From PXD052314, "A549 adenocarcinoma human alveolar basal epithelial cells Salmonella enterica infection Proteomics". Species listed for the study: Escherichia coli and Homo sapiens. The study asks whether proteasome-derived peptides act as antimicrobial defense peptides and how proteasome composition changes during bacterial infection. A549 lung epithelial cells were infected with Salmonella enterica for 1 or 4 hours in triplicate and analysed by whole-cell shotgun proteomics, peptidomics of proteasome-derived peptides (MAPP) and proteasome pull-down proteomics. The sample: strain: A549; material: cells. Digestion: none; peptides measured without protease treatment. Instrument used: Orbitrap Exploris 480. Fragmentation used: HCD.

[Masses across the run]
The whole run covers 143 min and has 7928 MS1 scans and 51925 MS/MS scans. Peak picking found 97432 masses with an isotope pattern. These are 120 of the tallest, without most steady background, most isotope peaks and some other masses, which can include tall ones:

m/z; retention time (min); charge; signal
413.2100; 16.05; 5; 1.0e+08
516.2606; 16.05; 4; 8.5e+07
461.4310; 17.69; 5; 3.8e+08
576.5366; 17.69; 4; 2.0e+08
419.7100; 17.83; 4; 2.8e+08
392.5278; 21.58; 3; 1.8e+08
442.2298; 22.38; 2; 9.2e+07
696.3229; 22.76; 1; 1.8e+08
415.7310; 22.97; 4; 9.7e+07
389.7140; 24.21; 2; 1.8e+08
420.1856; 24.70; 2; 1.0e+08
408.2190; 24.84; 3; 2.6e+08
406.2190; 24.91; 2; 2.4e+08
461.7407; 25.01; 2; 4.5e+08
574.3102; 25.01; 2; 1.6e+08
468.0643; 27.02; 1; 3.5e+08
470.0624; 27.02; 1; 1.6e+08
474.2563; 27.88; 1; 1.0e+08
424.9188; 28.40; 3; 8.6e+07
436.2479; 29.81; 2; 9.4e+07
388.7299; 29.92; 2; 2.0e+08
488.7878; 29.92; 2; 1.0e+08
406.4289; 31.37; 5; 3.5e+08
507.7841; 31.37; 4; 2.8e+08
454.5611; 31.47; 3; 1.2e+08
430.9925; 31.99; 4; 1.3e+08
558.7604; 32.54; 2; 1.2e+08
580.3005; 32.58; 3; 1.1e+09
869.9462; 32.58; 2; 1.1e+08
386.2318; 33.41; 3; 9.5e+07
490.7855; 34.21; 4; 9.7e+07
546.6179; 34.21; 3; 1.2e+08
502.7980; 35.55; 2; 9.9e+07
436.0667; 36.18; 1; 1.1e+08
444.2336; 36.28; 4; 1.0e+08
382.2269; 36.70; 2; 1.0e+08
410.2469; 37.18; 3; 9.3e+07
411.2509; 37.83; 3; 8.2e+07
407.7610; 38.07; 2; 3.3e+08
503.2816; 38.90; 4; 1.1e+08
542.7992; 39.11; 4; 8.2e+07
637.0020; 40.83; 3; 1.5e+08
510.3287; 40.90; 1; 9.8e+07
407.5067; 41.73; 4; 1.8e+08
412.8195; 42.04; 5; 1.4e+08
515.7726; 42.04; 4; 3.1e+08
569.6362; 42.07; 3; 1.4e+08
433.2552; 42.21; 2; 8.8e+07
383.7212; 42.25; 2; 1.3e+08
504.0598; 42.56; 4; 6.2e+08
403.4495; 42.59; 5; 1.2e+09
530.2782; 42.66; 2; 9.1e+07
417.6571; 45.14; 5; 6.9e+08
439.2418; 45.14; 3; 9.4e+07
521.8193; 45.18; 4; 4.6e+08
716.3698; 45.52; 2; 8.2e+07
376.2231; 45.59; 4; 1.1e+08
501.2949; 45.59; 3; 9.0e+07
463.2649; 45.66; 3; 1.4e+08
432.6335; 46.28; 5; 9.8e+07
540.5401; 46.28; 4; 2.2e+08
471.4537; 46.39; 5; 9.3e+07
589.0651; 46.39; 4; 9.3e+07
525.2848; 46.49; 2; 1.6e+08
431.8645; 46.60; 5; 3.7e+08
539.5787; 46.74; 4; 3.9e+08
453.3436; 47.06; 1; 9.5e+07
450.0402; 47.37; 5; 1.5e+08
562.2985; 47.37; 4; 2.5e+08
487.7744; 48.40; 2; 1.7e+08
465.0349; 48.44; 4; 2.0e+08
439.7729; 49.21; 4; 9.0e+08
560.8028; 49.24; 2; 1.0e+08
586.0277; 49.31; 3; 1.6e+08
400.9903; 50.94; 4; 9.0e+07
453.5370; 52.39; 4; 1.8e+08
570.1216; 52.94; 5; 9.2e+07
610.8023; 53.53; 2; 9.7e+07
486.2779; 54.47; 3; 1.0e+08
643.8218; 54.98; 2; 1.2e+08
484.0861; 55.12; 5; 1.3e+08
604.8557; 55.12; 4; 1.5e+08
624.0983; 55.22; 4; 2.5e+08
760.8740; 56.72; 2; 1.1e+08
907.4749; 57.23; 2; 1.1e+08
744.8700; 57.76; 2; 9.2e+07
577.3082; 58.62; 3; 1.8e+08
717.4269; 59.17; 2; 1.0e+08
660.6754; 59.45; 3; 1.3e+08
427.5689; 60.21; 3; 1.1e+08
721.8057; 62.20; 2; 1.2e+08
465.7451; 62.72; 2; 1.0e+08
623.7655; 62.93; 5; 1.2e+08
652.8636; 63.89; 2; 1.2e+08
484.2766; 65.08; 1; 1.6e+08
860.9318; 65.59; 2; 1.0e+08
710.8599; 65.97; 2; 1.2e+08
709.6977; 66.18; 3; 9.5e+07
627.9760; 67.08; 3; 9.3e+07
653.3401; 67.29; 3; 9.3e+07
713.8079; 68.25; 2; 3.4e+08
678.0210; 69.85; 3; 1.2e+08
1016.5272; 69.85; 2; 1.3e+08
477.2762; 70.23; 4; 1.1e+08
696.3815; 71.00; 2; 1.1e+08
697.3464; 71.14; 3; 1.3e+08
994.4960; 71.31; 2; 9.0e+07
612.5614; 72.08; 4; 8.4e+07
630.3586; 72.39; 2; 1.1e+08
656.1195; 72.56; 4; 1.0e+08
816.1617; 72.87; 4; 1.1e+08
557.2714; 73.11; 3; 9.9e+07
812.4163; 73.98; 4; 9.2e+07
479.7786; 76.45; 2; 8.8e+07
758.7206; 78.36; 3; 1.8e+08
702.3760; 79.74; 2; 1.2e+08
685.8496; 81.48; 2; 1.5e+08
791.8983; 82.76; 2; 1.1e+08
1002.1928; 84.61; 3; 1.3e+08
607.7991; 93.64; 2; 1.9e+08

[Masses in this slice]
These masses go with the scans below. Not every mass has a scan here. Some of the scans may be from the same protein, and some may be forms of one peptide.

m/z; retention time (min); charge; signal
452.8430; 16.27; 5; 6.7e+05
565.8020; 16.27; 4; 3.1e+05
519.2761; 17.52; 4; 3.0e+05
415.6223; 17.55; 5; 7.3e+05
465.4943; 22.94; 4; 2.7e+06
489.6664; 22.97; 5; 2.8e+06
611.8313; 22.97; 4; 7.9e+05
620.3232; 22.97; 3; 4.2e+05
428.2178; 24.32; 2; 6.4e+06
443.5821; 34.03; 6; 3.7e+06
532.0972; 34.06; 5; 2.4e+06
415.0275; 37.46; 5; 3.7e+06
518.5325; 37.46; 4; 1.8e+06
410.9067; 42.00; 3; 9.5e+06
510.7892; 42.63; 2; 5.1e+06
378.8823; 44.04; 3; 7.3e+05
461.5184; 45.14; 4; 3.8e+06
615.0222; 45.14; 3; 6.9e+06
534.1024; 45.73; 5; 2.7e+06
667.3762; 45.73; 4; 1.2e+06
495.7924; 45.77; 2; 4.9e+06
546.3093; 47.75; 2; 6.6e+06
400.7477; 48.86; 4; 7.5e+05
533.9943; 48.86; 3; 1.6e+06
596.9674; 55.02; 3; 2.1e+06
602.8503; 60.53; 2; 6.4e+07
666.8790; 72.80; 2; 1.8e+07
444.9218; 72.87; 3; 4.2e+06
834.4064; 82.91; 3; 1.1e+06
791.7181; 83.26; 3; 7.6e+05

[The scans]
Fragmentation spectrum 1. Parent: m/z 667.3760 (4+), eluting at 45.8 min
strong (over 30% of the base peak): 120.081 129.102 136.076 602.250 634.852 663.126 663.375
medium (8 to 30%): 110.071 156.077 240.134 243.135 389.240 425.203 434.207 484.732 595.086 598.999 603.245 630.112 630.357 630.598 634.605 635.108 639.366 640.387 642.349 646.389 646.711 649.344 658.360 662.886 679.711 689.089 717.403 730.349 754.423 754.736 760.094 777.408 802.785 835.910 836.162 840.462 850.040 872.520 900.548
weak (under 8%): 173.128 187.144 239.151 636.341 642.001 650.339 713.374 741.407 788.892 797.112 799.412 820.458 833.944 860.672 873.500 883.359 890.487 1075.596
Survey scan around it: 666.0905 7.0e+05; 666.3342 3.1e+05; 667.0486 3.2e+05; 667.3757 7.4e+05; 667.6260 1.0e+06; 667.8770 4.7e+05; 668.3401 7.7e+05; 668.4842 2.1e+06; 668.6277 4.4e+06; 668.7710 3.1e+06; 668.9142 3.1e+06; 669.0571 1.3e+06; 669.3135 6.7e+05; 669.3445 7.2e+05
Suggested sequence: SGREGDKHTLSKKELKELIQKEL
P(correct): 99%
Source protein: Protein S100-A6 (S100A6, P06703)
Identified fragments: 602.250 is b_6; 663.126 is precursor-NH3^4; 663.375 is precursor-NH3^4+i; 243.135 is y_2-H2O; 425.203 is b_8-H2O^2; 110.071 is immonium H; 730.349 is b_7; 760.094 is b_20^3; 662.886 is precursor-H2O^4; 802.785 is b_21^3; 717.403 is b_19^3; 646.389 is y_16^3; 900.548 is y_15^2; 598.999 is b_16^3; 679.711 is b_18^3; 689.089 is y_17^3; 777.408 is b_14^2; 389.240 is y_3; 872.520 is y_7; 484.732 is b_9^2; 434.207 is b_8^2; 1075.596 is b_19^2; 833.944 is b_15^2; 642.001 is b_17^3

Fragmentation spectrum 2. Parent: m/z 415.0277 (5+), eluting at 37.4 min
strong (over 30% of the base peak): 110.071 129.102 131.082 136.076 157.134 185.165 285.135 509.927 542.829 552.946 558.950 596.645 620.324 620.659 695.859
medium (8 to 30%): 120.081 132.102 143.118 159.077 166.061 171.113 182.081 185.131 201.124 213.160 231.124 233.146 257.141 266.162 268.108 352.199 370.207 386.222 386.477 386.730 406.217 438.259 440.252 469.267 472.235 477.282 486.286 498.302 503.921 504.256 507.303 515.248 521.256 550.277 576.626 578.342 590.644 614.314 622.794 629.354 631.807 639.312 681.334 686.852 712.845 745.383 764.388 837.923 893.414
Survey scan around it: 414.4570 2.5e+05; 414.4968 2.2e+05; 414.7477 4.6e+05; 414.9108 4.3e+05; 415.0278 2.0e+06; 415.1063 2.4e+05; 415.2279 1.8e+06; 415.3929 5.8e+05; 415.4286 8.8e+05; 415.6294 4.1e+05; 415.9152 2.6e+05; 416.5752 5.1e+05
Suggested sequence: LVAIFHKYSGREGDKHTL
P(correct): 99%
Source protein: Protein S100-A6 (S100A6, P06703)
Identified fragments: 185.165 is a_2; 558.950 is y_14^3; 285.135 is int FH; 695.859 is y_12^2; 110.071 is immonium H; 620.659 is y_16^3+i; 509.927 is y_13^3; 596.645 is y_15^3; 620.324 is y_16^3; 136.076 is immonium Y; 143.118 is int VA-CO; 686.852 is y_12-H2O^2; 120.081 is immonium F; 213.160 is b_2; 631.807 is y_11^2; 132.102 is y_1; 233.146 is y_2; 370.207 is y_3; 257.141 is int FH-CO; 498.302 is y_4; 171.113 is int VA; 764.388 is y_13^2; 837.923 is y_14^2; 266.162 is int HK; 352.199 is y_3-H2O; 550.277 is y_10^2

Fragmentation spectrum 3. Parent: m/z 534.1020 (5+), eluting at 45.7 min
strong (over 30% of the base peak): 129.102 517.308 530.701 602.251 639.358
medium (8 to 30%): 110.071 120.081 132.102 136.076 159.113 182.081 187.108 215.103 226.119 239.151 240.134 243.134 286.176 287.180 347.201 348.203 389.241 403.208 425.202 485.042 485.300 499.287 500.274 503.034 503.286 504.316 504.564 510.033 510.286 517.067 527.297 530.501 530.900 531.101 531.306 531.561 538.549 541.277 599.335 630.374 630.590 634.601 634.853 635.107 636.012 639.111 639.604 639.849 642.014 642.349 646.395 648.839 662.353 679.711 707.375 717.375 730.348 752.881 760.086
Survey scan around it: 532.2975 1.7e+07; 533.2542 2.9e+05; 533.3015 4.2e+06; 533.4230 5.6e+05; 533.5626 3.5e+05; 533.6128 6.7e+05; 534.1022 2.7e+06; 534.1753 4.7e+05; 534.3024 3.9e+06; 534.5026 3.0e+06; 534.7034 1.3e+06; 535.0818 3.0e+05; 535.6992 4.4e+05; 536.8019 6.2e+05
Same neutral mass as scan 1, at another charge and at about the same time. The peaks in common include that scan's b_6, b_7, b_17^3, b_18^3, b_20^3, y_3 and y_16^3.
Suggested sequence: SGREGDKHTLSKKELKELIQKEL
P(correct): 90%
Source protein: Protein S100-A6 (S100A6, P06703)
Identified fragments: 602.251 is b_6; 517.308 is y_4; 530.701 is precursor-NH3^5; 730.348 is b_7; 531.306 is precursor-NH3^5+3i; 530.900 is precursor-NH3^5+i; 110.071 is immonium H; 132.102 is y_1; 425.202 is b_8-H2O^2; 630.374 is y_5; 530.501 is precursor-H2O^5; 679.711 is b_18^3; 500.274 is y_4-NH3; 531.101 is precursor-NH3^5+2i; 642.349 is b_17^3+i; 499.287 is y_4-H2O; 243.134 is y_2-H2O; 389.241 is y_3; 642.014 is b_17^3; 646.395 is y_16^3; 648.839 is b_12^2; 760.086 is b_20^3; 541.277 is b_10^2

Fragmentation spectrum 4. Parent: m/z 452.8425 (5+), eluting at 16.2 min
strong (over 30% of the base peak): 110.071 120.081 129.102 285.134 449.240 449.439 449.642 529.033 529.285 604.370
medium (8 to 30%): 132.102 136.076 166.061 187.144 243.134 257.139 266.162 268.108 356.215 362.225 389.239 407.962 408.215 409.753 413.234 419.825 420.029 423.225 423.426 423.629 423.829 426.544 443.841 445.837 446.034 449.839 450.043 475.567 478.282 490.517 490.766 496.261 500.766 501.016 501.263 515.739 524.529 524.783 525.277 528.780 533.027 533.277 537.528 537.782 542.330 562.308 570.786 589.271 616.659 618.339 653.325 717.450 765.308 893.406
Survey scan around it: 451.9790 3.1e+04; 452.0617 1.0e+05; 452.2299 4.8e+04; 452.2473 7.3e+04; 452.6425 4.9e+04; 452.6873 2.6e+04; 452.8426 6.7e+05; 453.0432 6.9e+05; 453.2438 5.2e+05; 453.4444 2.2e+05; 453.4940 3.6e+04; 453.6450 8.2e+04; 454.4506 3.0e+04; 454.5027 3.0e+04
Suggested sequence: FHKYSGREGDKHTLSKKEL
P(correct): 99%
Source protein: Protein S100-A6 (S100A6, P06703)
Identified fragments: 120.081 is immonium F; 110.071 is immonium H; 285.134 is b_2; 449.240 is precursor-H2O^5; 449.439 is precursor-NH3^5; 449.642 is precursor-NH3^5+i; 604.370 is y_5; 423.426 is y_18^5; 589.271 is b_10^2; 449.839 is precursor-NH3^5+2i; 257.139 is a_2; 423.629 is y_18^5+i; 389.239 is y_3; 478.282 is y_8^2; 423.829 is y_18^5+2i; 136.076 is immonium Y; 409.753 is y_7^2; 616.659 is y_16^3; 562.308 is y_15^3; 132.102 is y_1; 243.134 is y_2-H2O; 450.043 is precursor-NH3^5+3i; 717.450 is y_6; 653.325 is b_11^2; 413.234 is b_3; 542.330 is y_9^2

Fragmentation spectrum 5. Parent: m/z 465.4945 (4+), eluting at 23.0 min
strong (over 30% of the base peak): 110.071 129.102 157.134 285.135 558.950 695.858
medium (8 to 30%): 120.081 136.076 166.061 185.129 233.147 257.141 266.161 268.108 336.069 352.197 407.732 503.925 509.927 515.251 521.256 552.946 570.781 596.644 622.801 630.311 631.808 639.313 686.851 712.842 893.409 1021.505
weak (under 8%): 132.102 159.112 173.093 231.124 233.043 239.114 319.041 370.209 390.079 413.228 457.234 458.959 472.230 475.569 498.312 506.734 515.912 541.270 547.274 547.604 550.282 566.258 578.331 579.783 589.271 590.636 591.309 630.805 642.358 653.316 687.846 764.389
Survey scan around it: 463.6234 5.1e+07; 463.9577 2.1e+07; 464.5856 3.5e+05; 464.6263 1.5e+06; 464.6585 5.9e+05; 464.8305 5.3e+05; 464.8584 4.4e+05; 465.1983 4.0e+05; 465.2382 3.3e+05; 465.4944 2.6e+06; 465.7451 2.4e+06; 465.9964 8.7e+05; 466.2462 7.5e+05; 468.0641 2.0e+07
Against scan 2, the neutral mass is about 212.15 Da lighter. The peaks in common include that scan's y_3, y_10^2, y_11^2, y_12^2, y_13^2, y_13^3, y_14^3 and y_15^3.
Suggested sequence: AIFHKYSGREGDKHTL
P(correct): 99%
Source protein: Protein S100-A6 (S100A6, P06703)
Identified fragments: 157.134 is a_2; 285.135 is int FH; 558.950 is y_14^3; 110.071 is immonium H; 695.858 is y_12^2; 509.927 is y_13^3; 686.851 is y_12-H2O^2; 631.808 is y_11^2; 233.147 is y_2; 257.141 is int FH-CO; 120.081 is immonium F; 136.076 is immonium Y; 185.129 is b_2; 622.801 is y_11-H2O^2; 352.197 is y_3-H2O; 596.644 is y_15^3; 266.161 is int HK; 541.270 is y_10-H2O^2; 550.282 is y_10^2; 370.209 is y_3; 413.228 is int FHK; 239.114 is int HT; 764.389 is y_13^2; 132.102 is y_1

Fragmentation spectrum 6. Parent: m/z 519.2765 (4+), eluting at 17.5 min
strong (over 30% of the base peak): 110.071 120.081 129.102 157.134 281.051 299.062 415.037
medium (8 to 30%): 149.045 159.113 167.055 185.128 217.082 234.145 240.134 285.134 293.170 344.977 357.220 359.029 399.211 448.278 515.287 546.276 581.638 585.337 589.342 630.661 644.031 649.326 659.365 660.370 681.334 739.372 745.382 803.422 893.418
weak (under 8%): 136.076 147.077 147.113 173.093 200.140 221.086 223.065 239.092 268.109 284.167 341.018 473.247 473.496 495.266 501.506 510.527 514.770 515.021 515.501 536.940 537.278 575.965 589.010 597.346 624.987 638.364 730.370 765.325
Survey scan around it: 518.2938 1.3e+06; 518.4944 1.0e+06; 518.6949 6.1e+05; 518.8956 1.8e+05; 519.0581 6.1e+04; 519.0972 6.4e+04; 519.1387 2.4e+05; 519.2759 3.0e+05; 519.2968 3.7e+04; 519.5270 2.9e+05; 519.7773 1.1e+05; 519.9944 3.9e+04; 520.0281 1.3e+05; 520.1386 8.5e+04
Against scan 5, this peptide measures about 215.13 Da heavier. The peaks in common include that scan's b_2. Shifted by that mass, divided by the ion's charge: scan 5's y_2 to 448.278 (y_4 here), y_3 to 585.337 (y_5 here), y_11^2 to 739.372 (y_13^2 here), y_12^2 to 803.422 (y_14^2 here), y_13^3 to 581.638 (y_15^3 here).
Suggested sequence: AIFHKYSGREGDKHTLSK
P(correct): 99%
Source protein: Protein S100-A6 (S100A6, P06703)
Identified fragments: 129.102 is y_1-H2O; 120.081 is immonium F; 110.071 is immonium H; 157.134 is a_2; 630.661 is y_16^3; 681.334 is b_12^2; 581.638 is y_15^3; 803.422 is y_14^2; 739.372 is y_13^2; 357.220 is y_6^2; 185.128 is b_2; 293.170 is y_5^2; 234.145 is y_2; 585.337 is y_5; 448.278 is y_4; 745.382 is b_13^2; 649.326 is y_12-NH3^2; 136.076 is immonium Y; 515.021 is precursor-NH3^4; 730.370 is y_13-H2O^2; 473.496 is y_16^4+i; 514.770 is precursor-H2O^4; 147.113 is y_1; 597.346 is b_5; 473.247 is y_16^4; 284.167 is y_5-H2O^2

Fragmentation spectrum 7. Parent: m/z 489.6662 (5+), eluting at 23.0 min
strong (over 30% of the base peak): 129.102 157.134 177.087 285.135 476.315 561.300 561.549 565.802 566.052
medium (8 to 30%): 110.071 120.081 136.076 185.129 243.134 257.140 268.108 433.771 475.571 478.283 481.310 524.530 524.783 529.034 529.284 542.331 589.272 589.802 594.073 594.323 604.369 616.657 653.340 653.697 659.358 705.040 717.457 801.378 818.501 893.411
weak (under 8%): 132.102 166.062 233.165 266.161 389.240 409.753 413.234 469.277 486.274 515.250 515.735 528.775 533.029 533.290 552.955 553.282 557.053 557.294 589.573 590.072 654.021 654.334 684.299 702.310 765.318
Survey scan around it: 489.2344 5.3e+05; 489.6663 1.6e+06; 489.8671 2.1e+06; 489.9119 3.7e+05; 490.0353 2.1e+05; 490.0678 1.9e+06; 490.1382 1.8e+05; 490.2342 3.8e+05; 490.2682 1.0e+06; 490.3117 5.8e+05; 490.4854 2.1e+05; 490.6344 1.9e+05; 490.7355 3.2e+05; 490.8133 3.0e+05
Compared with scan 4, the neutral mass is about 184.12 Da heavier. The peaks in common include scan 4's y_1, y_3, y_5, y_6, y_7^2, y_8^2, y_9^2 and y_16^3.
Suggested sequence: AIFHKYSGREGDKHTLSKKEL
P(correct): 99%
Source protein: Protein S100-A6 (S100A6, P06703)
Identified fragments: 157.134 is a_2; 110.071 is immonium H; 659.358 is y_17^3; 120.081 is immonium F; 542.331 is y_9^2; 136.076 is immonium Y; 604.369 is y_5; 185.129 is b_2; 243.134 is y_2-H2O; 818.501 is y_7; 616.657 is y_16^3; 478.283 is y_8^2; 705.040 is y_18^3; 717.457 is y_6; 469.277 is y_8-H2O^2; 389.240 is y_3; 533.290 is y_14^3; 132.102 is y_1; 409.753 is y_7^2; 413.234 is int FHK

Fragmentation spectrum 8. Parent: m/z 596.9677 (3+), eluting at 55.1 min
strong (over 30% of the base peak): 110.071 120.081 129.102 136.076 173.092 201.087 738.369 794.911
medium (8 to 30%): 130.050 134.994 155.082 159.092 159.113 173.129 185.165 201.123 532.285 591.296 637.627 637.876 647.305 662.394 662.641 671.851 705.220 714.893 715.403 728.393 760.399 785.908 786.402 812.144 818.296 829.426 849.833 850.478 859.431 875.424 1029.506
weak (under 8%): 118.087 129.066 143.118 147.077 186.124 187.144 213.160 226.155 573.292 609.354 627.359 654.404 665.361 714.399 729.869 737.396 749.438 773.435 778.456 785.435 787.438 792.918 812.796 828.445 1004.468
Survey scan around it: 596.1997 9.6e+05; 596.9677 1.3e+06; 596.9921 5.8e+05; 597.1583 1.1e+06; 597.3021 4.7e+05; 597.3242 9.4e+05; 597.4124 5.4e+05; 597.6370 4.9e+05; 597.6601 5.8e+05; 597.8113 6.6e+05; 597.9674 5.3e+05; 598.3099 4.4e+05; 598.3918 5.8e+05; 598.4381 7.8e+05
Suggested sequence: AEIARLMEDLDRNKD
P(correct): 99%
Source protein: Protein S100-A6 (S100A6, P06703)
Identified fragments: 794.911 is y_13^2; 173.092 is a_2; 738.369 is y_12^2; 201.087 is b_2; 859.431 is y_14^2; 1029.506 is b_9; 760.399 is y_6; 786.402 is y_13-NH3^2; 875.424 is y_7; 647.305 is y_5; 785.908 is y_13-H2O^2; 591.296 is precursor-NH3^3; 532.285 is y_4; 1004.468 is y_8; 785.435 is b_7; 573.292 is y_14^3

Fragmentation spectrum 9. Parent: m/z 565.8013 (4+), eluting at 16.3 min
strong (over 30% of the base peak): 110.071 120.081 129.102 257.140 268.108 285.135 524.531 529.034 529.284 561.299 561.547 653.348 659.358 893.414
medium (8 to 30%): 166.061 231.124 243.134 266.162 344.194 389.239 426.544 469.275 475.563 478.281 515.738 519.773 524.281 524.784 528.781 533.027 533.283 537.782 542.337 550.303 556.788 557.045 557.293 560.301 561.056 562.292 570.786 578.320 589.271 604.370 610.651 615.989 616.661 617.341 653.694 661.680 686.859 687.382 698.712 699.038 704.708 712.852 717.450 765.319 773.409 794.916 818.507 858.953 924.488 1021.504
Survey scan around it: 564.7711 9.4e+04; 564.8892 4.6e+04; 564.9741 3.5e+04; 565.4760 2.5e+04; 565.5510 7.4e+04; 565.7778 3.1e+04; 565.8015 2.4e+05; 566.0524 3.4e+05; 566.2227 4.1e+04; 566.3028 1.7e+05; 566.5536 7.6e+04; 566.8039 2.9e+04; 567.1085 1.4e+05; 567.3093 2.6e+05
The same neutral mass as scan 4, at another charge and at about the same time. Shared peaks include that scan's b_2, b_10^2, y_3, y_5, y_6, y_8^2, y_9^2 and y_16^3.
Suggested sequence: FHKYSGREGDKHTLSKKEL
P(correct): 90%
Source protein: Protein S100-A6 (S100A6, P06703)
Identified fragments: 285.135 is b_2; 561.299 is precursor-H2O^4; 561.547 is precursor-NH3^4; 110.071 is immonium H; 659.358 is y_17^3; 529.034 is y_18^4; 529.284 is y_18^4+i; 120.081 is immonium F; 257.140 is a_2; 589.271 is b_10^2; 542.337 is y_9^2; 243.134 is y_2-H2O; 478.281 is y_8^2; 469.275 is y_8-H2O^2; 604.370 is y_5; 818.507 is y_7; 616.661 is y_16^3; 717.450 is y_6; 389.239 is y_3; 266.162 is int HK; 924.488 is y_16^2; 712.852 is b_12-H2O^2

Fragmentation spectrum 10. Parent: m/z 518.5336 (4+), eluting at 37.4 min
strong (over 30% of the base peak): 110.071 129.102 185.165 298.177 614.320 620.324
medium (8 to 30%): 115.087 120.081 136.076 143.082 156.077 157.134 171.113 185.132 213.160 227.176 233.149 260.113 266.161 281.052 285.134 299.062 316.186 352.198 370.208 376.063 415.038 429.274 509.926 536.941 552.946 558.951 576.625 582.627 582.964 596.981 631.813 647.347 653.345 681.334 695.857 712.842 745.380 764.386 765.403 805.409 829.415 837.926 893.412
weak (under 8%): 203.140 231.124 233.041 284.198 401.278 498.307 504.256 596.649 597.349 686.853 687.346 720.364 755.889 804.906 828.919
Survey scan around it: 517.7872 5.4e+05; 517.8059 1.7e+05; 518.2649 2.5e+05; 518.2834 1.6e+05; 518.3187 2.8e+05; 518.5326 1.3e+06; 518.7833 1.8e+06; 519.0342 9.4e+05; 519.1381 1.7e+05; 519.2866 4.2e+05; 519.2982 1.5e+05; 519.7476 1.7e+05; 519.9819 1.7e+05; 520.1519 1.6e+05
The same neutral mass as scan 2, in a different charge state and at about the same time. The peaks in common include scan 2's y_11^2, y_12^2, y_13^2, y_13^3, y_14^2, y_14^3, y_15^3 and y_16^3.
Suggested sequence: LVAIFHKYSGREGDKHTL
P(correct): 99%
Source protein: Protein S100-A6 (S100A6, P06703)
Identified fragments: 185.165 is a_2; 620.324 is y_16^3; 110.071 is immonium H; 120.081 is immonium F; 213.160 is b_2; 653.345 is y_17^3; 558.951 is y_14^3; 837.926 is y_14^2; 764.386 is y_13^2; 695.857 is y_12^2; 136.076 is immonium Y; 631.813 is y_11^2; 233.149 is y_2; 285.134 is int FH; 509.926 is y_13^3; 370.208 is y_3; 829.415 is y_14-NH3^2; 596.981 is y_15^3+i; 647.347 is b_17^3; 352.198 is y_3-H2O; 266.161 is int HK; 171.113 is int VA; 498.307 is y_4; 828.919 is y_14-H2O^2; 686.853 is y_12-H2O^2; 687.346 is y_12-NH3^2; 284.198 is b_3; 596.649 is y_15^3

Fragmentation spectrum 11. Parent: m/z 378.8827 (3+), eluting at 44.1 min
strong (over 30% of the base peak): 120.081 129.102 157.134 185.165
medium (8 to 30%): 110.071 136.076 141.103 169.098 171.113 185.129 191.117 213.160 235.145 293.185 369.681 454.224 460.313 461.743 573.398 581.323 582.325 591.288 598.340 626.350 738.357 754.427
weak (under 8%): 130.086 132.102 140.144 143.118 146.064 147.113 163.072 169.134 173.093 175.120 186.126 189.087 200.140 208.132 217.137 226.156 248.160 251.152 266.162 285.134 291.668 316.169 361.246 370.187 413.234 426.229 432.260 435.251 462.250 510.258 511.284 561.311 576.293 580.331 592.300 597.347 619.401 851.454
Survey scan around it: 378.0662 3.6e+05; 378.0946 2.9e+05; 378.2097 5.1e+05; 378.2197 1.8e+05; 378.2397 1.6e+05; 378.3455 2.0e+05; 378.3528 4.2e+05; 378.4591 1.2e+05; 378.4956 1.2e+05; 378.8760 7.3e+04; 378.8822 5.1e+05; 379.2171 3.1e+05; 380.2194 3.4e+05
Suggested sequence: LVAIFHKYSG
P(correct): 99%
Source protein: Protein S100-A6 (S100A6, P06703)
Identified fragments: 120.081 is immonium F; 185.165 is a_2; 110.071 is immonium H; 738.357 is y_6; 591.288 is y_5; 454.224 is y_4; 213.160 is b_2; 369.681 is y_6^2; 136.076 is immonium Y; 461.743 is y_8^2; 576.293 is int FHKY; 163.072 is y_2; 426.229 is y_7^2; 511.284 is y_9^2; 851.454 is y_7

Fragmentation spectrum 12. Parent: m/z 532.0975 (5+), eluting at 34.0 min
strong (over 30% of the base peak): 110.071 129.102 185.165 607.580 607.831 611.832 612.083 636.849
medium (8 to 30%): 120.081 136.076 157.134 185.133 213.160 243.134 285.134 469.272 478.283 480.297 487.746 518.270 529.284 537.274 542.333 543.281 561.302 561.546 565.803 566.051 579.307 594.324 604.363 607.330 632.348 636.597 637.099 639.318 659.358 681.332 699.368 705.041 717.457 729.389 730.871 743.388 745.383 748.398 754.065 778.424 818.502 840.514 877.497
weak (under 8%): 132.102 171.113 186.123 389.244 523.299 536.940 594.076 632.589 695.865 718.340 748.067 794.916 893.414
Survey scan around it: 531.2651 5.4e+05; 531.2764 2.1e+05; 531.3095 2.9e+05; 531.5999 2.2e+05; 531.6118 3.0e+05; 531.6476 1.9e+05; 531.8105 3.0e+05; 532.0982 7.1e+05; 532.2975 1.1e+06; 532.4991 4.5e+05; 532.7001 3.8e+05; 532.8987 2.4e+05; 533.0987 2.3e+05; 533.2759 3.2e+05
Against scan 7, this peptide measures about 212.16 Da heavier. Shared peaks include scan 7's y_3, y_5, y_6, y_7, y_8^2, y_9^2, y_17^3 and y_18^3.
Suggested sequence: LVAIFHKYSGREGDKHTLSKKEL
P(correct): 99%
Source protein: Protein S100-A6 (S100A6, P06703)
Identified fragments: 185.165 is a_2; 110.071 is immonium H; 213.160 is b_2; 120.081 is immonium F; 754.065 is y_19^3; 705.041 is y_18^3; 542.333 is y_9^2; 818.502 is y_7; 480.297 is int KHTL; 478.283 is y_8^2; 243.134 is y_2-H2O; 136.076 is immonium Y; 604.363 is y_5; 469.272 is y_8-H2O^2; 659.358 is y_17^3; 717.457 is y_6; 132.102 is y_1; 389.244 is y_3

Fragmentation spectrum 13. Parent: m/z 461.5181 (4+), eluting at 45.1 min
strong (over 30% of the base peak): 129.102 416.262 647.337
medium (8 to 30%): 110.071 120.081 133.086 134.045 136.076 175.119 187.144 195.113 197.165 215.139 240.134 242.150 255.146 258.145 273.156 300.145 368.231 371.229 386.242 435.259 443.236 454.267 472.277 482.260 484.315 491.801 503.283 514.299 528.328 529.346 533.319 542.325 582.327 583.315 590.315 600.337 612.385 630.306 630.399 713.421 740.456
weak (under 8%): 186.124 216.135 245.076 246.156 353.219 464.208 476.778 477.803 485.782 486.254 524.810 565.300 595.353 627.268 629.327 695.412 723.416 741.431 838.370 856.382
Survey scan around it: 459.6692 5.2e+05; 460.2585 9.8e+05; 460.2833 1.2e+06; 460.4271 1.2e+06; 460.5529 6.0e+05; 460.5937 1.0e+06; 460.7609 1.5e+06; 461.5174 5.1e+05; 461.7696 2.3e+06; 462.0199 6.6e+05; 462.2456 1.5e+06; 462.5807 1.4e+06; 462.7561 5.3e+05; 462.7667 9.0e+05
Suggested sequence: KELIQKELTIGSKLQD
P(correct): 99%
Source protein: Protein S100-A6 (S100A6, P06703)
Identified fragments: 647.337 is y_6; 386.242 is int IGSK; 371.229 is b_3; 134.045 is y_1; 484.315 is b_4; 533.319 is b_9-H2O^2; 630.306 is y_6-NH3; 542.325 is b_9^2; 240.134 is b_2-H2O; 472.277 is int KELT; 590.315 is y_5; 491.801 is b_8^2; 258.145 is b_2; 273.156 is int GSK; 503.283 is y_4; 435.259 is b_7^2; 255.146 is int GSK-H2O; 245.076 is y_2-NH3; 629.327 is y_6-H2O; 353.219 is b_3-H2O; 486.254 is y_4-NH3

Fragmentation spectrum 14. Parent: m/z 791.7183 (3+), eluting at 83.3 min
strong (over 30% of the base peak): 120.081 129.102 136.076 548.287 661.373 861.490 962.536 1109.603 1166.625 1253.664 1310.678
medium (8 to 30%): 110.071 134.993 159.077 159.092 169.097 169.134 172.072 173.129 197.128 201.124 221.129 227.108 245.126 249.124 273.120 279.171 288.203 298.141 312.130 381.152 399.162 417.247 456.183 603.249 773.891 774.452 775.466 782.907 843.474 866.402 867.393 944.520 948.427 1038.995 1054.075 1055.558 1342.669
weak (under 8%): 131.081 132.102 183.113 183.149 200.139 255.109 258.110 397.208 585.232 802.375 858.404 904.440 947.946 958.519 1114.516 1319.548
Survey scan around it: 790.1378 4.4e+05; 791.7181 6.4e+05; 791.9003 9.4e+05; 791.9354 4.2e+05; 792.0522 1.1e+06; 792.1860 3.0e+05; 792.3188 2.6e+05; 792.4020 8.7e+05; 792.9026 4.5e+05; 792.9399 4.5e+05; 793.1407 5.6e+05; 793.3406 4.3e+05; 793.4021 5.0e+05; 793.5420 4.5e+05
Suggested sequence: DLDRNKDQEVNFQEYVTFL
P(correct): 90%
Source protein: Protein S100-A6 (S100A6, P06703)
Identified fragments: 120.081 is immonium F; 136.076 is immonium Y; 866.402 is b_14^2; 279.171 is y_2; 201.124 is a_2; 1038.995 is b_17-H2O^2; 132.102 is y_1; 1114.516 is b_9
Another precursor seems to contribute: GGGTGSGFTSLLMERL [z=2] - 172.072 is b_3; 273.120 is b_4; 288.203 is y_2; 417.247 is y_3; 548.287 is y_4; 661.373 is y_5; 774.452 is y_6; 861.490 is y_7; 962.536 is y_8; 1109.603 is y_9; 1166.625 is y_10; 1253.664 is y_11; 1310.678 is y_12

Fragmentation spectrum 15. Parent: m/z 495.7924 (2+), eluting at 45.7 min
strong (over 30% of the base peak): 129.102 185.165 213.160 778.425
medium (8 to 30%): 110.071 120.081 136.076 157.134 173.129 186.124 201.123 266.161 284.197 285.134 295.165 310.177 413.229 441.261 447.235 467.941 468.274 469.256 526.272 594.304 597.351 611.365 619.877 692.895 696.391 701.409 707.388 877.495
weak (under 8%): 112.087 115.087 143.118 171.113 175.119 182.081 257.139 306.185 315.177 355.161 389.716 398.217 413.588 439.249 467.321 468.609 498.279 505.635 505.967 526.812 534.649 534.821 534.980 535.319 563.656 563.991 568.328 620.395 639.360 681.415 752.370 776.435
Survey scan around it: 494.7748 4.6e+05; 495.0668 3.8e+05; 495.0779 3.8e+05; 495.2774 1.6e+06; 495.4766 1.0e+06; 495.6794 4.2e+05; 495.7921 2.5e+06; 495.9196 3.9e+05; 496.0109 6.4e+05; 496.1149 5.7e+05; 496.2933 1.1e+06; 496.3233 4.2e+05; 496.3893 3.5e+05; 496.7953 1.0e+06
Compared with scan 11, this peptide measures about 144.06 Da lighter. Recurring here: scan 11's b_2. Shifted by that mass, divided by the ion's charge: that scan's y_4 to 310.177 (y_2 here), y_5 to 447.235 (y_3 here), y_6 to 594.304 (y_4 here), y_7 to 707.388 (y_5 here), y_8^2 to 389.716 (y_6^2 here).
Suggested sequence: LVAIFHKY
P(correct): 99%
Source protein: Protein S100-A6 (S100A6, P06703)
Identified fragments: 185.165 is a_2; 778.425 is y_6; 213.160 is b_2; 110.071 is immonium H; 447.235 is y_3; 266.161 is int HK; 136.076 is immonium Y; 469.256 is int AIFH; 594.304 is y_4; 285.134 is int FH; 120.081 is immonium F; 310.177 is y_2; 877.495 is y_7; 707.388 is y_5; 284.197 is b_3; 413.229 is int FHK; 143.118 is int VA-CO; 398.217 is int IFH; 171.113 is int VA; 257.139 is int FH-CO; 389.716 is y_6^2; 439.249 is y_7^2; 681.415 is b_6; 182.081 is y_1

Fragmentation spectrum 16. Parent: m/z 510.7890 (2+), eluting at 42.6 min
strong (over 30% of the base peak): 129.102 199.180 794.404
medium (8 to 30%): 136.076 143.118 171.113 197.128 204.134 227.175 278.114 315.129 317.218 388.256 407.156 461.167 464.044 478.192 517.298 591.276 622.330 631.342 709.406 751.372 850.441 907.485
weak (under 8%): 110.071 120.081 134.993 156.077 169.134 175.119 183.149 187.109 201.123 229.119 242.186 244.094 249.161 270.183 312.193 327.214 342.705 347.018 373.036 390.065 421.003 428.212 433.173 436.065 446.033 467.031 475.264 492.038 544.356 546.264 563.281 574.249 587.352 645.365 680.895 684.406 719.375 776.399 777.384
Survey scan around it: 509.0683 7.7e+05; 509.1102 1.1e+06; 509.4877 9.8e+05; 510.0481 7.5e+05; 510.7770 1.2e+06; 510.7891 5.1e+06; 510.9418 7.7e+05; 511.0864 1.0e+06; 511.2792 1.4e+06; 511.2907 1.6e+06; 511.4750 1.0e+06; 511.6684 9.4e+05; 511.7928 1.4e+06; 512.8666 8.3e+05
Suggested sequence: LIYNEALKG
P(correct): 99%
Source protein: Protein S100-A6 (S100A6, P06703)
Identified fragments: 199.180 is a_2; 794.404 is y_7; 136.076 is immonium Y; 478.192 is int YNEA; 227.175 is b_2; 204.134 is y_2; 631.342 is y_6; 907.485 is y_8; 407.156 is int YNE; 278.114 is int YN; 315.129 is int NEA; 317.218 is y_3; 388.256 is y_4; 517.298 is y_5; 428.212 is int NEAL; 244.094 is int NE; 242.186 is int LK; 187.109 is y_2-NH3; 776.399 is y_7-H2O; 777.384 is y_7-NH3
Another precursor seems to contribute: AVVEFSRNV [z=2] - 171.113 is b_2; 270.183 is b_3; 475.264 is y_4; 622.330 is y_5; 751.372 is y_6; 850.441 is y_7

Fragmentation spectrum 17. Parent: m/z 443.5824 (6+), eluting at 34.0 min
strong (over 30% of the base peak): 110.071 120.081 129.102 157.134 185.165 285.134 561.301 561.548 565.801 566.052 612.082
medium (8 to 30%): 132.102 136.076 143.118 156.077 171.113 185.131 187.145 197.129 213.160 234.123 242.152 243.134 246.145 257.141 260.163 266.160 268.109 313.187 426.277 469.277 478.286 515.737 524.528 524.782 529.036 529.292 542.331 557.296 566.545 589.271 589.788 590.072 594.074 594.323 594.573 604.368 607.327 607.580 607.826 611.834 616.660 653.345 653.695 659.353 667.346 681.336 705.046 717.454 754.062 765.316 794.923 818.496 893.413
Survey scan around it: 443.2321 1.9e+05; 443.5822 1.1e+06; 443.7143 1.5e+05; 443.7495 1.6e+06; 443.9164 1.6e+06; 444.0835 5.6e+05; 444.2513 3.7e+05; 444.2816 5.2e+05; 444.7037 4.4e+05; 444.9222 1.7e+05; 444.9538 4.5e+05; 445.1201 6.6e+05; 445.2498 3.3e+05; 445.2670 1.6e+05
Same neutral mass as scan 12, at another charge and at about the same time. Recurring here: scan 12's y_5, y_6, y_7, y_8^2, y_9^2, y_17^3, y_18^3 and y_19^3.
Suggested sequence: LVAIFHKYSGREGDKHTLSKKEL
P(correct): 99%
Source protein: Protein S100-A6 (S100A6, P06703)
Identified fragments: 185.165 is a_2; 110.071 is immonium H; 120.081 is immonium F; 136.076 is immonium Y; 243.134 is y_2-H2O; 659.353 is y_17^3; 542.331 is y_9^2; 213.160 is b_2; 604.368 is y_5; 818.496 is y_7; 705.046 is y_18^3; 469.277 is y_8-H2O^2; 478.286 is y_8^2; 754.062 is y_19^3; 132.102 is y_1; 717.454 is y_6; 616.660 is y_16^3

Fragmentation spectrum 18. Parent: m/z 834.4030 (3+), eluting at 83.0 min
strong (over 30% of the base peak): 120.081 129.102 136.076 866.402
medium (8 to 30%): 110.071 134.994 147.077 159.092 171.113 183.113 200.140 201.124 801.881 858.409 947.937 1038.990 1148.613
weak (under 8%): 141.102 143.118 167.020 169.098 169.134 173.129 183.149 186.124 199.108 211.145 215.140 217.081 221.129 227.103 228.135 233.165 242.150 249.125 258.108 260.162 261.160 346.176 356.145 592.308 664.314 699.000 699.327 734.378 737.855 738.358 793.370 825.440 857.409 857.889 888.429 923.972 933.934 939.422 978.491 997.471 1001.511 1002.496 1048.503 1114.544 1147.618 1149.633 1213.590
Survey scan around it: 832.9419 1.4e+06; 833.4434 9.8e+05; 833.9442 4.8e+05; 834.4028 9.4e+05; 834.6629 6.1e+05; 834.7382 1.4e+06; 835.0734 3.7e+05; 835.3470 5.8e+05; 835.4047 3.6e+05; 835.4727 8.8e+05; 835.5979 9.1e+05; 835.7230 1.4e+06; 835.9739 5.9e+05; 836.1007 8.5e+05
Suggested sequence: DLDRNKDQEVNFQEYVTFLGA
P(correct): 99%
Source protein: Protein S100-A6 (S100A6, P06703)
Identified fragments: 120.081 is immonium F; 136.076 is immonium Y; 866.402 is b_14^2; 1038.990 is b_17-H2O^2; 947.937 is b_15^2; 147.077 is y_2; 171.113 is int LG; 201.124 is a_2; 801.881 is b_13^2; 260.162 is y_3; 857.409 is b_7; 233.165 is int FL-CO; 939.422 is b_15-NH3^2; 857.889 is b_14-NH3^2; 221.129 is int TF-CO; 249.125 is int TF; 997.471 is b_16^2; 1213.590 is b_10; 242.150 is y_3-H2O; 261.160 is int FL; 738.358 is b_12^2+i; 664.314 is b_11^2; 793.370 is b_13-NH3^2; 258.108 is int QE; 737.855 is b_12^2; 143.118 is int LG-CO

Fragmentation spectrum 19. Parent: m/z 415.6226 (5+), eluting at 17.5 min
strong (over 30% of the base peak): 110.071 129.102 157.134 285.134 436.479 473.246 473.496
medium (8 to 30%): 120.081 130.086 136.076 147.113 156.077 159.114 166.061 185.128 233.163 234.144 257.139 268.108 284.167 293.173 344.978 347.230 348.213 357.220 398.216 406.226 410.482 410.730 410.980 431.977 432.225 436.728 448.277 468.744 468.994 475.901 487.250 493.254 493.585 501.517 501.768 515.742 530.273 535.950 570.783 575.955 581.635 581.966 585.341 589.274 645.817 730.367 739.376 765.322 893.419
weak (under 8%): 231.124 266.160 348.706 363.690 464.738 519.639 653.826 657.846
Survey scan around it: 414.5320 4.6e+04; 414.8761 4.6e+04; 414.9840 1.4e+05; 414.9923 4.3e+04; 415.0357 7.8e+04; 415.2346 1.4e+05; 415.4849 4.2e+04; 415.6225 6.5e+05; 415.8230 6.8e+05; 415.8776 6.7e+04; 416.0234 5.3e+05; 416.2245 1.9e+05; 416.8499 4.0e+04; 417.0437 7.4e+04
Same neutral mass as scan 6, in a different charge state and at about the same time. Recurring here: that scan's y_1, y_2, y_4, y_5, y_5^2, y_6^2, y_13^2 and y_15^3.
Suggested sequence: AIFHKYSGREGDKHTLSK
P(correct): 99%
Source protein: Protein S100-A6 (S100A6, P06703)
Identified fragments: 157.134 is a_2; 129.102 is y_1-H2O; 110.071 is immonium H; 357.220 is y_6^2; 448.277 is y_4; 535.950 is y_14^3; 234.144 is y_2; 120.081 is immonium F; 581.966 is y_15^3+i; 293.173 is y_5^2; 581.635 is y_15^3; 739.376 is y_13^2; 136.076 is immonium Y; 730.367 is y_13-H2O^2; 185.128 is b_2; 585.341 is y_5; 147.113 is y_1; 406.226 is y_7-NH3^2; 493.585 is y_13^3+i; 347.230 is y_3; 130.086 is y_1-NH3; 493.254 is y_13^3; 348.213 is y_6-H2O^2; 284.167 is y_5-H2O^2; 657.846 is y_12^2; 348.706 is y_6-NH3^2

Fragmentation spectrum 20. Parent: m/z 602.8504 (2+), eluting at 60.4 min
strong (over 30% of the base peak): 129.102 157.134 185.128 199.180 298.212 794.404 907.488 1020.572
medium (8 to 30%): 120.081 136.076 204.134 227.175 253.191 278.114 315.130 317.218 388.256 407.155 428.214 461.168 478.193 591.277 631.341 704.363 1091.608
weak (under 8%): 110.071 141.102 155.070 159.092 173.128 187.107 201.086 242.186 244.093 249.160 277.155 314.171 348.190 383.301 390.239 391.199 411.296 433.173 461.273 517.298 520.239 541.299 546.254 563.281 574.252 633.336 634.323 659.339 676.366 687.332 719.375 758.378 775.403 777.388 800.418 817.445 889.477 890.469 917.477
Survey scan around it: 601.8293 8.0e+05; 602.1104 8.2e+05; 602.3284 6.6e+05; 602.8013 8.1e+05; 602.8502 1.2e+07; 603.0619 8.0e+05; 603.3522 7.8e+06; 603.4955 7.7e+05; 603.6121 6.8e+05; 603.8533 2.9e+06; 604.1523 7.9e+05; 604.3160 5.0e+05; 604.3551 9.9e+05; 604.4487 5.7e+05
Against scan 16, this peptide measures about 184.12 Da heavier. The peaks in common include scan 16's y_2, y_3, y_4, y_5, y_6, y_7 and y_8. Shifted by that mass: that scan's b_2 to 411.296 (b_4 here).
Suggested sequence: LALIYNEALKG
P(correct): 99%
Source protein: Protein S100-A6 (S100A6, P06703)
Identified fragments: 794.404 is y_7; 185.128 is b_2; 157.134 is a_2; 907.488 is y_8; 298.212 is b_3; 199.180 is int LI-CO; 1020.572 is y_9; 204.134 is y_2; 478.193 is int YNEA; 631.341 is y_6; 1091.608 is y_10; 315.130 is int NEA; 136.076 is immonium Y; 227.175 is int LI; 407.155 is int YNE; 428.214 is int NEAL; 317.218 is y_3; 388.256 is y_4; 278.114 is int YN; 517.298 is y_5; 244.093 is int NE; 242.186 is int LK; 383.301 is a_4; 187.107 is y_2-NH3; 520.239 is int IYNE; 817.445 is b_7; 800.418 is b_7-NH3; 277.155 is int IY; 391.199 is int IYN; 461.273 is int ALIY; 249.160 is int IY-CO; 889.477 is y_8-H2O; 411.296 is b_4; 314.171 is int EAL; 390.239 is int LIY; 890.469 is y_8-NH3; 201.086 is int EA

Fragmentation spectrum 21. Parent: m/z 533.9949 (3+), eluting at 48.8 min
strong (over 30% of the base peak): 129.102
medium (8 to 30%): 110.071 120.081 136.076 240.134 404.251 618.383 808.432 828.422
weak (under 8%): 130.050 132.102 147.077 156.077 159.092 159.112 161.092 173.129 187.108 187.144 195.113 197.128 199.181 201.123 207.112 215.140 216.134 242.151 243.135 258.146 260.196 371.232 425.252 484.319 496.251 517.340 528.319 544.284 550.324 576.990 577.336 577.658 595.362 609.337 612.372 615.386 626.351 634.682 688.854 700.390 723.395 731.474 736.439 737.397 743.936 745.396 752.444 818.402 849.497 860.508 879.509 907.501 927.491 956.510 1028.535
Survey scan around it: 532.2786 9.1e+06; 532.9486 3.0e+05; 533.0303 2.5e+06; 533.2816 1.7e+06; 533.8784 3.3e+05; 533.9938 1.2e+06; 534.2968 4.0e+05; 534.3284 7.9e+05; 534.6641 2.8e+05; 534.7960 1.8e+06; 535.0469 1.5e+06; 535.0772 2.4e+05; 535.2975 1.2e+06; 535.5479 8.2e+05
Compared with scan 13, this peptide measures about 243.08 Da lighter. Recurring here: that scan's b_2, b_3 and b_4. Shifted by that mass: that scan's y_4 to 260.196 (y_2 here), y_6 to 404.251 (y_4 here).
Suggested sequence: KELIQKELTIGSKL
P(correct): 99%
Source protein: Protein S100-A6 (S100A6, P06703)
Identified fragments: 618.383 is y_6; 404.251 is y_4; 240.134 is b_2-H2O; 132.102 is y_1; 731.474 is y_7; 517.340 is y_5; 260.196 is y_2; 612.372 is b_5; 528.319 is precursor-NH3^3; 860.508 is y_8; 484.319 is b_4; 371.232 is b_3; 736.439 is y_13^2; 550.324 is y_10-NH3^2; 258.146 is b_2; 615.386 is y_11^2

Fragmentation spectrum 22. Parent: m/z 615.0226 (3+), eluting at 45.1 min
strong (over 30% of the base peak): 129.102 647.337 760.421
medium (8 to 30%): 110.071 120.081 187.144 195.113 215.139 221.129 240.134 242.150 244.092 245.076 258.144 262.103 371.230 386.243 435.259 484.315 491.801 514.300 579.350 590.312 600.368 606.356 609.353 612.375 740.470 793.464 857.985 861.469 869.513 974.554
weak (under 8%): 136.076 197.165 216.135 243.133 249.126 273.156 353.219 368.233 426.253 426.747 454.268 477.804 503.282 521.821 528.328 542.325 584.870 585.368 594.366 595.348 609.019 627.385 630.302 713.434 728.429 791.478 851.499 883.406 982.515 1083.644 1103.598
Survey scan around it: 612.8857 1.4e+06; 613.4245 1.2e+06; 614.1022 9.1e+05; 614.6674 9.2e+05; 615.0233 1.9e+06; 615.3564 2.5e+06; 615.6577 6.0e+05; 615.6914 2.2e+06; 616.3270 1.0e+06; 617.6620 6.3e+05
Same neutral mass as scan 13, at another charge and at about the same time. Shared peaks include scan 13's b_3, b_4, b_7^2, b_8^2, b_9^2, y_4, y_5 and y_6.
Suggested sequence: KELIQKELTIGSKLQD
P(correct): 99%
Source protein: Protein S100-A6 (S100A6, P06703)
Identified fragments: 647.337 is y_6; 760.421 is y_7; 861.469 is y_8; 240.134 is b_2-H2O; 612.375 is b_5; 187.144 is int LT-CO; 484.315 is b_4; 386.243 is int IGSK; 371.230 is b_3; 215.139 is int LT; 242.150 is int IQ; 974.554 is y_9; 609.353 is precursor-NH3^3; 245.076 is y_2-NH3; 590.312 is y_5; 258.144 is b_2; 793.464 is y_14^2; 869.513 is b_7; 262.103 is y_2; 435.259 is b_7^2; 244.092 is y_2-H2O; 857.985 is y_15^2; 740.470 is b_6; 491.801 is b_8^2; 595.348 is b_5-NH3; 851.499 is b_7-H2O; 426.747 is b_7-NH3^2; 627.385 is b_11^2; 1103.598 is y_10; 273.156 is int GSK; 243.133 is int EL; 542.325 is b_9^2; 609.019 is precursor-H2O^3; 503.282 is y_4; 216.135 is int SK; 353.219 is b_3-H2O; 426.253 is b_7-H2O^2; 1083.644 is b_9; 791.478 is b_14^2; 594.366 is b_5-H2O

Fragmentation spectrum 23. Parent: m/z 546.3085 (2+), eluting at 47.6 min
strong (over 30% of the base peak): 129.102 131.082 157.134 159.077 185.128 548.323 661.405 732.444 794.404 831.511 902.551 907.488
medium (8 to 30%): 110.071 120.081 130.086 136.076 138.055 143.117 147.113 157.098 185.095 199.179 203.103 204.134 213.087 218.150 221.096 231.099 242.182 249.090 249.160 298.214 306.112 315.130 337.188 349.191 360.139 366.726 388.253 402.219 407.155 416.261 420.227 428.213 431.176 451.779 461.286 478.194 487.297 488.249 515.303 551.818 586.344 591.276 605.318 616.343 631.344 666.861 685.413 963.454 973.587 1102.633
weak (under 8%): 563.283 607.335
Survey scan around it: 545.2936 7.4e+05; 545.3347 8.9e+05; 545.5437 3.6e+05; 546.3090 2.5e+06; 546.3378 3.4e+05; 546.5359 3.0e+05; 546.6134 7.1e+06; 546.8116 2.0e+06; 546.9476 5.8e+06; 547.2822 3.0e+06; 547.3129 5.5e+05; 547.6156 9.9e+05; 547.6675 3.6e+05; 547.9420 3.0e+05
Relative to scan 16, this peptide measures about 71.04 Da heavier. Shared peaks include scan 16's y_2, y_4, y_6, y_7 and y_8. Shifted by that mass: that scan's b_2 to 298.214 (b_3 here).
Suggested sequence: ALIYNEALKG
P(correct): 99%
Source protein: Protein S100-A6 (S100A6, P06703)
Identified fragments: 157.134 is a_2; 794.404 is y_7; 185.128 is b_2; 907.488 is y_8; 631.344 is y_6; 136.076 is immonium Y; 478.194 is int YNEA; 204.134 is y_2; 315.130 is int NEA; 407.155 is int YNE; 428.213 is int NEAL; 298.214 is b_3; 388.253 is y_4

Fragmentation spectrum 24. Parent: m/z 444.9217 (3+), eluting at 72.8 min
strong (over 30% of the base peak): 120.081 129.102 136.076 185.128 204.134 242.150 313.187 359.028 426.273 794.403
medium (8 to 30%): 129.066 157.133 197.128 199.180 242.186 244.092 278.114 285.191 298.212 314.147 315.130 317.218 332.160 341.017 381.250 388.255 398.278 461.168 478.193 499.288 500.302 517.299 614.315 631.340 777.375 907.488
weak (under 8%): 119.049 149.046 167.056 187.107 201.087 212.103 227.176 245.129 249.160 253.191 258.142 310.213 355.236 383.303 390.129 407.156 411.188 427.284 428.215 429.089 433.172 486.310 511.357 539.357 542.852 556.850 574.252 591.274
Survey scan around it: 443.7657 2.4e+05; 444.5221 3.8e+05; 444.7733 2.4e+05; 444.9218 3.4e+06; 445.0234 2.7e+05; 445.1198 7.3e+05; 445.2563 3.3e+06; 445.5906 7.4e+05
Relative to scan 20, this peptide measures about 128.06 Da heavier. Shared peaks include scan 20's y_2, y_3, y_4, y_5, y_6, y_7 and y_8. Shifted by that mass: that scan's b_2 to 313.187 (b_4 here), b_3 to 426.273 (b_5 here), b_4 to 539.357 (b_6 here).
Suggested sequence: GALALIYNEALKG
P(correct): 99%
Source protein: Protein S100-A6 (S100A6, P06703)
Identified fragments: 136.076 is immonium Y; 313.187 is b_4; 204.134 is y_2; 242.150 is b_3; 794.403 is y_7; 426.273 is b_5; 185.128 is int AL; 388.255 is y_4; 157.133 is int AL-CO; 631.340 is y_6; 315.130 is int NEA; 298.212 is int LAL; 317.218 is y_3; 398.278 is a_5; 199.180 is int LI-CO; 244.092 is int NE; 517.299 is y_5; 777.375 is y_7-NH3; 242.186 is int LK; 614.315 is y_6-NH3; 907.488 is y_8; 129.066 is b_2; 499.288 is y_5-H2O; 285.191 is a_4; 278.114 is int YN; 478.193 is int YNEA; 187.107 is y_2-NH3; 428.215 is int NEAL; 407.156 is int YNE; 201.087 is int EA; 511.357 is a_6; 539.357 is b_6; 227.176 is int LI

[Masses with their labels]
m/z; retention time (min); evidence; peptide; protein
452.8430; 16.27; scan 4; FHKYSGREGDKHTLSKKEL; S100A6
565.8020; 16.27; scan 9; FHKYSGREGDKHTLSKKEL; S100A6
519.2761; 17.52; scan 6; AIFHKYSGREGDKHTLSK; S100A6
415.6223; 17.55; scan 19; AIFHKYSGREGDKHTLSK; S100A6
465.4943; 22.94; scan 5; AIFHKYSGREGDKHTL; S100A6
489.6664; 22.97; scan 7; AIFHKYSGREGDKHTLSKKEL; S100A6
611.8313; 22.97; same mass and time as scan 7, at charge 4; AIFHKYSGREGDKHTLSKKEL; S100A6
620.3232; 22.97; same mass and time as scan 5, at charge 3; AIFHKYSGREGDKHTL; S100A6
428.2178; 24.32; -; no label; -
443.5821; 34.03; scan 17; LVAIFHKYSGREGDKHTLSKKEL; S100A6
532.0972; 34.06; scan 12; LVAIFHKYSGREGDKHTLSKKEL; S100A6
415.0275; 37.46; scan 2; LVAIFHKYSGREGDKHTL; S100A6
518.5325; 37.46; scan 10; LVAIFHKYSGREGDKHTL; S100A6
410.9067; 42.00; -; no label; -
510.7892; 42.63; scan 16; LIYNEALKG; S100A6
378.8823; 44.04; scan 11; LVAIFHKYSG; S100A6
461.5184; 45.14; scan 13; KELIQKELTIGSKLQD; S100A6
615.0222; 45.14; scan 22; KELIQKELTIGSKLQD; S100A6
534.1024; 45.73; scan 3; SGREGDKHTLSKKELKELIQKEL; S100A6
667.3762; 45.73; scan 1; SGREGDKHTLSKKELKELIQKEL; S100A6
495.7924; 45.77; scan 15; LVAIFHKY; S100A6
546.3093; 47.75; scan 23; ALIYNEALKG; S100A6
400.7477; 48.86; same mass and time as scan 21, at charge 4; KELIQKELTIGSKL; S100A6
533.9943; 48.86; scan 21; KELIQKELTIGSKL; S100A6
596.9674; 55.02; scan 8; AEIARLMEDLDRNKD; S100A6
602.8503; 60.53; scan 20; LALIYNEALKG; S100A6
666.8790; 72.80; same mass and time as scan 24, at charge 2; GALALIYNEALKG; S100A6
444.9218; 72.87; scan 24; GALALIYNEALKG; S100A6
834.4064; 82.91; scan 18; DLDRNKDQEVNFQEYVTFLGA; S100A6
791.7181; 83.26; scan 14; DLDRNKDQEVNFQEYVTFL; S100A6

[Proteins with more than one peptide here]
- Scans 1, 2, 3, 4, 5, 6, 7, 8, 9, 10, 11, 12, 13, 14, 15, 16, 17, 18, 19, 20, 21, 22, 23 and 24: 18 peptides of Protein S100-A6 (S100A6, P06703). These scans cover residues 12-90 of its 90 residues.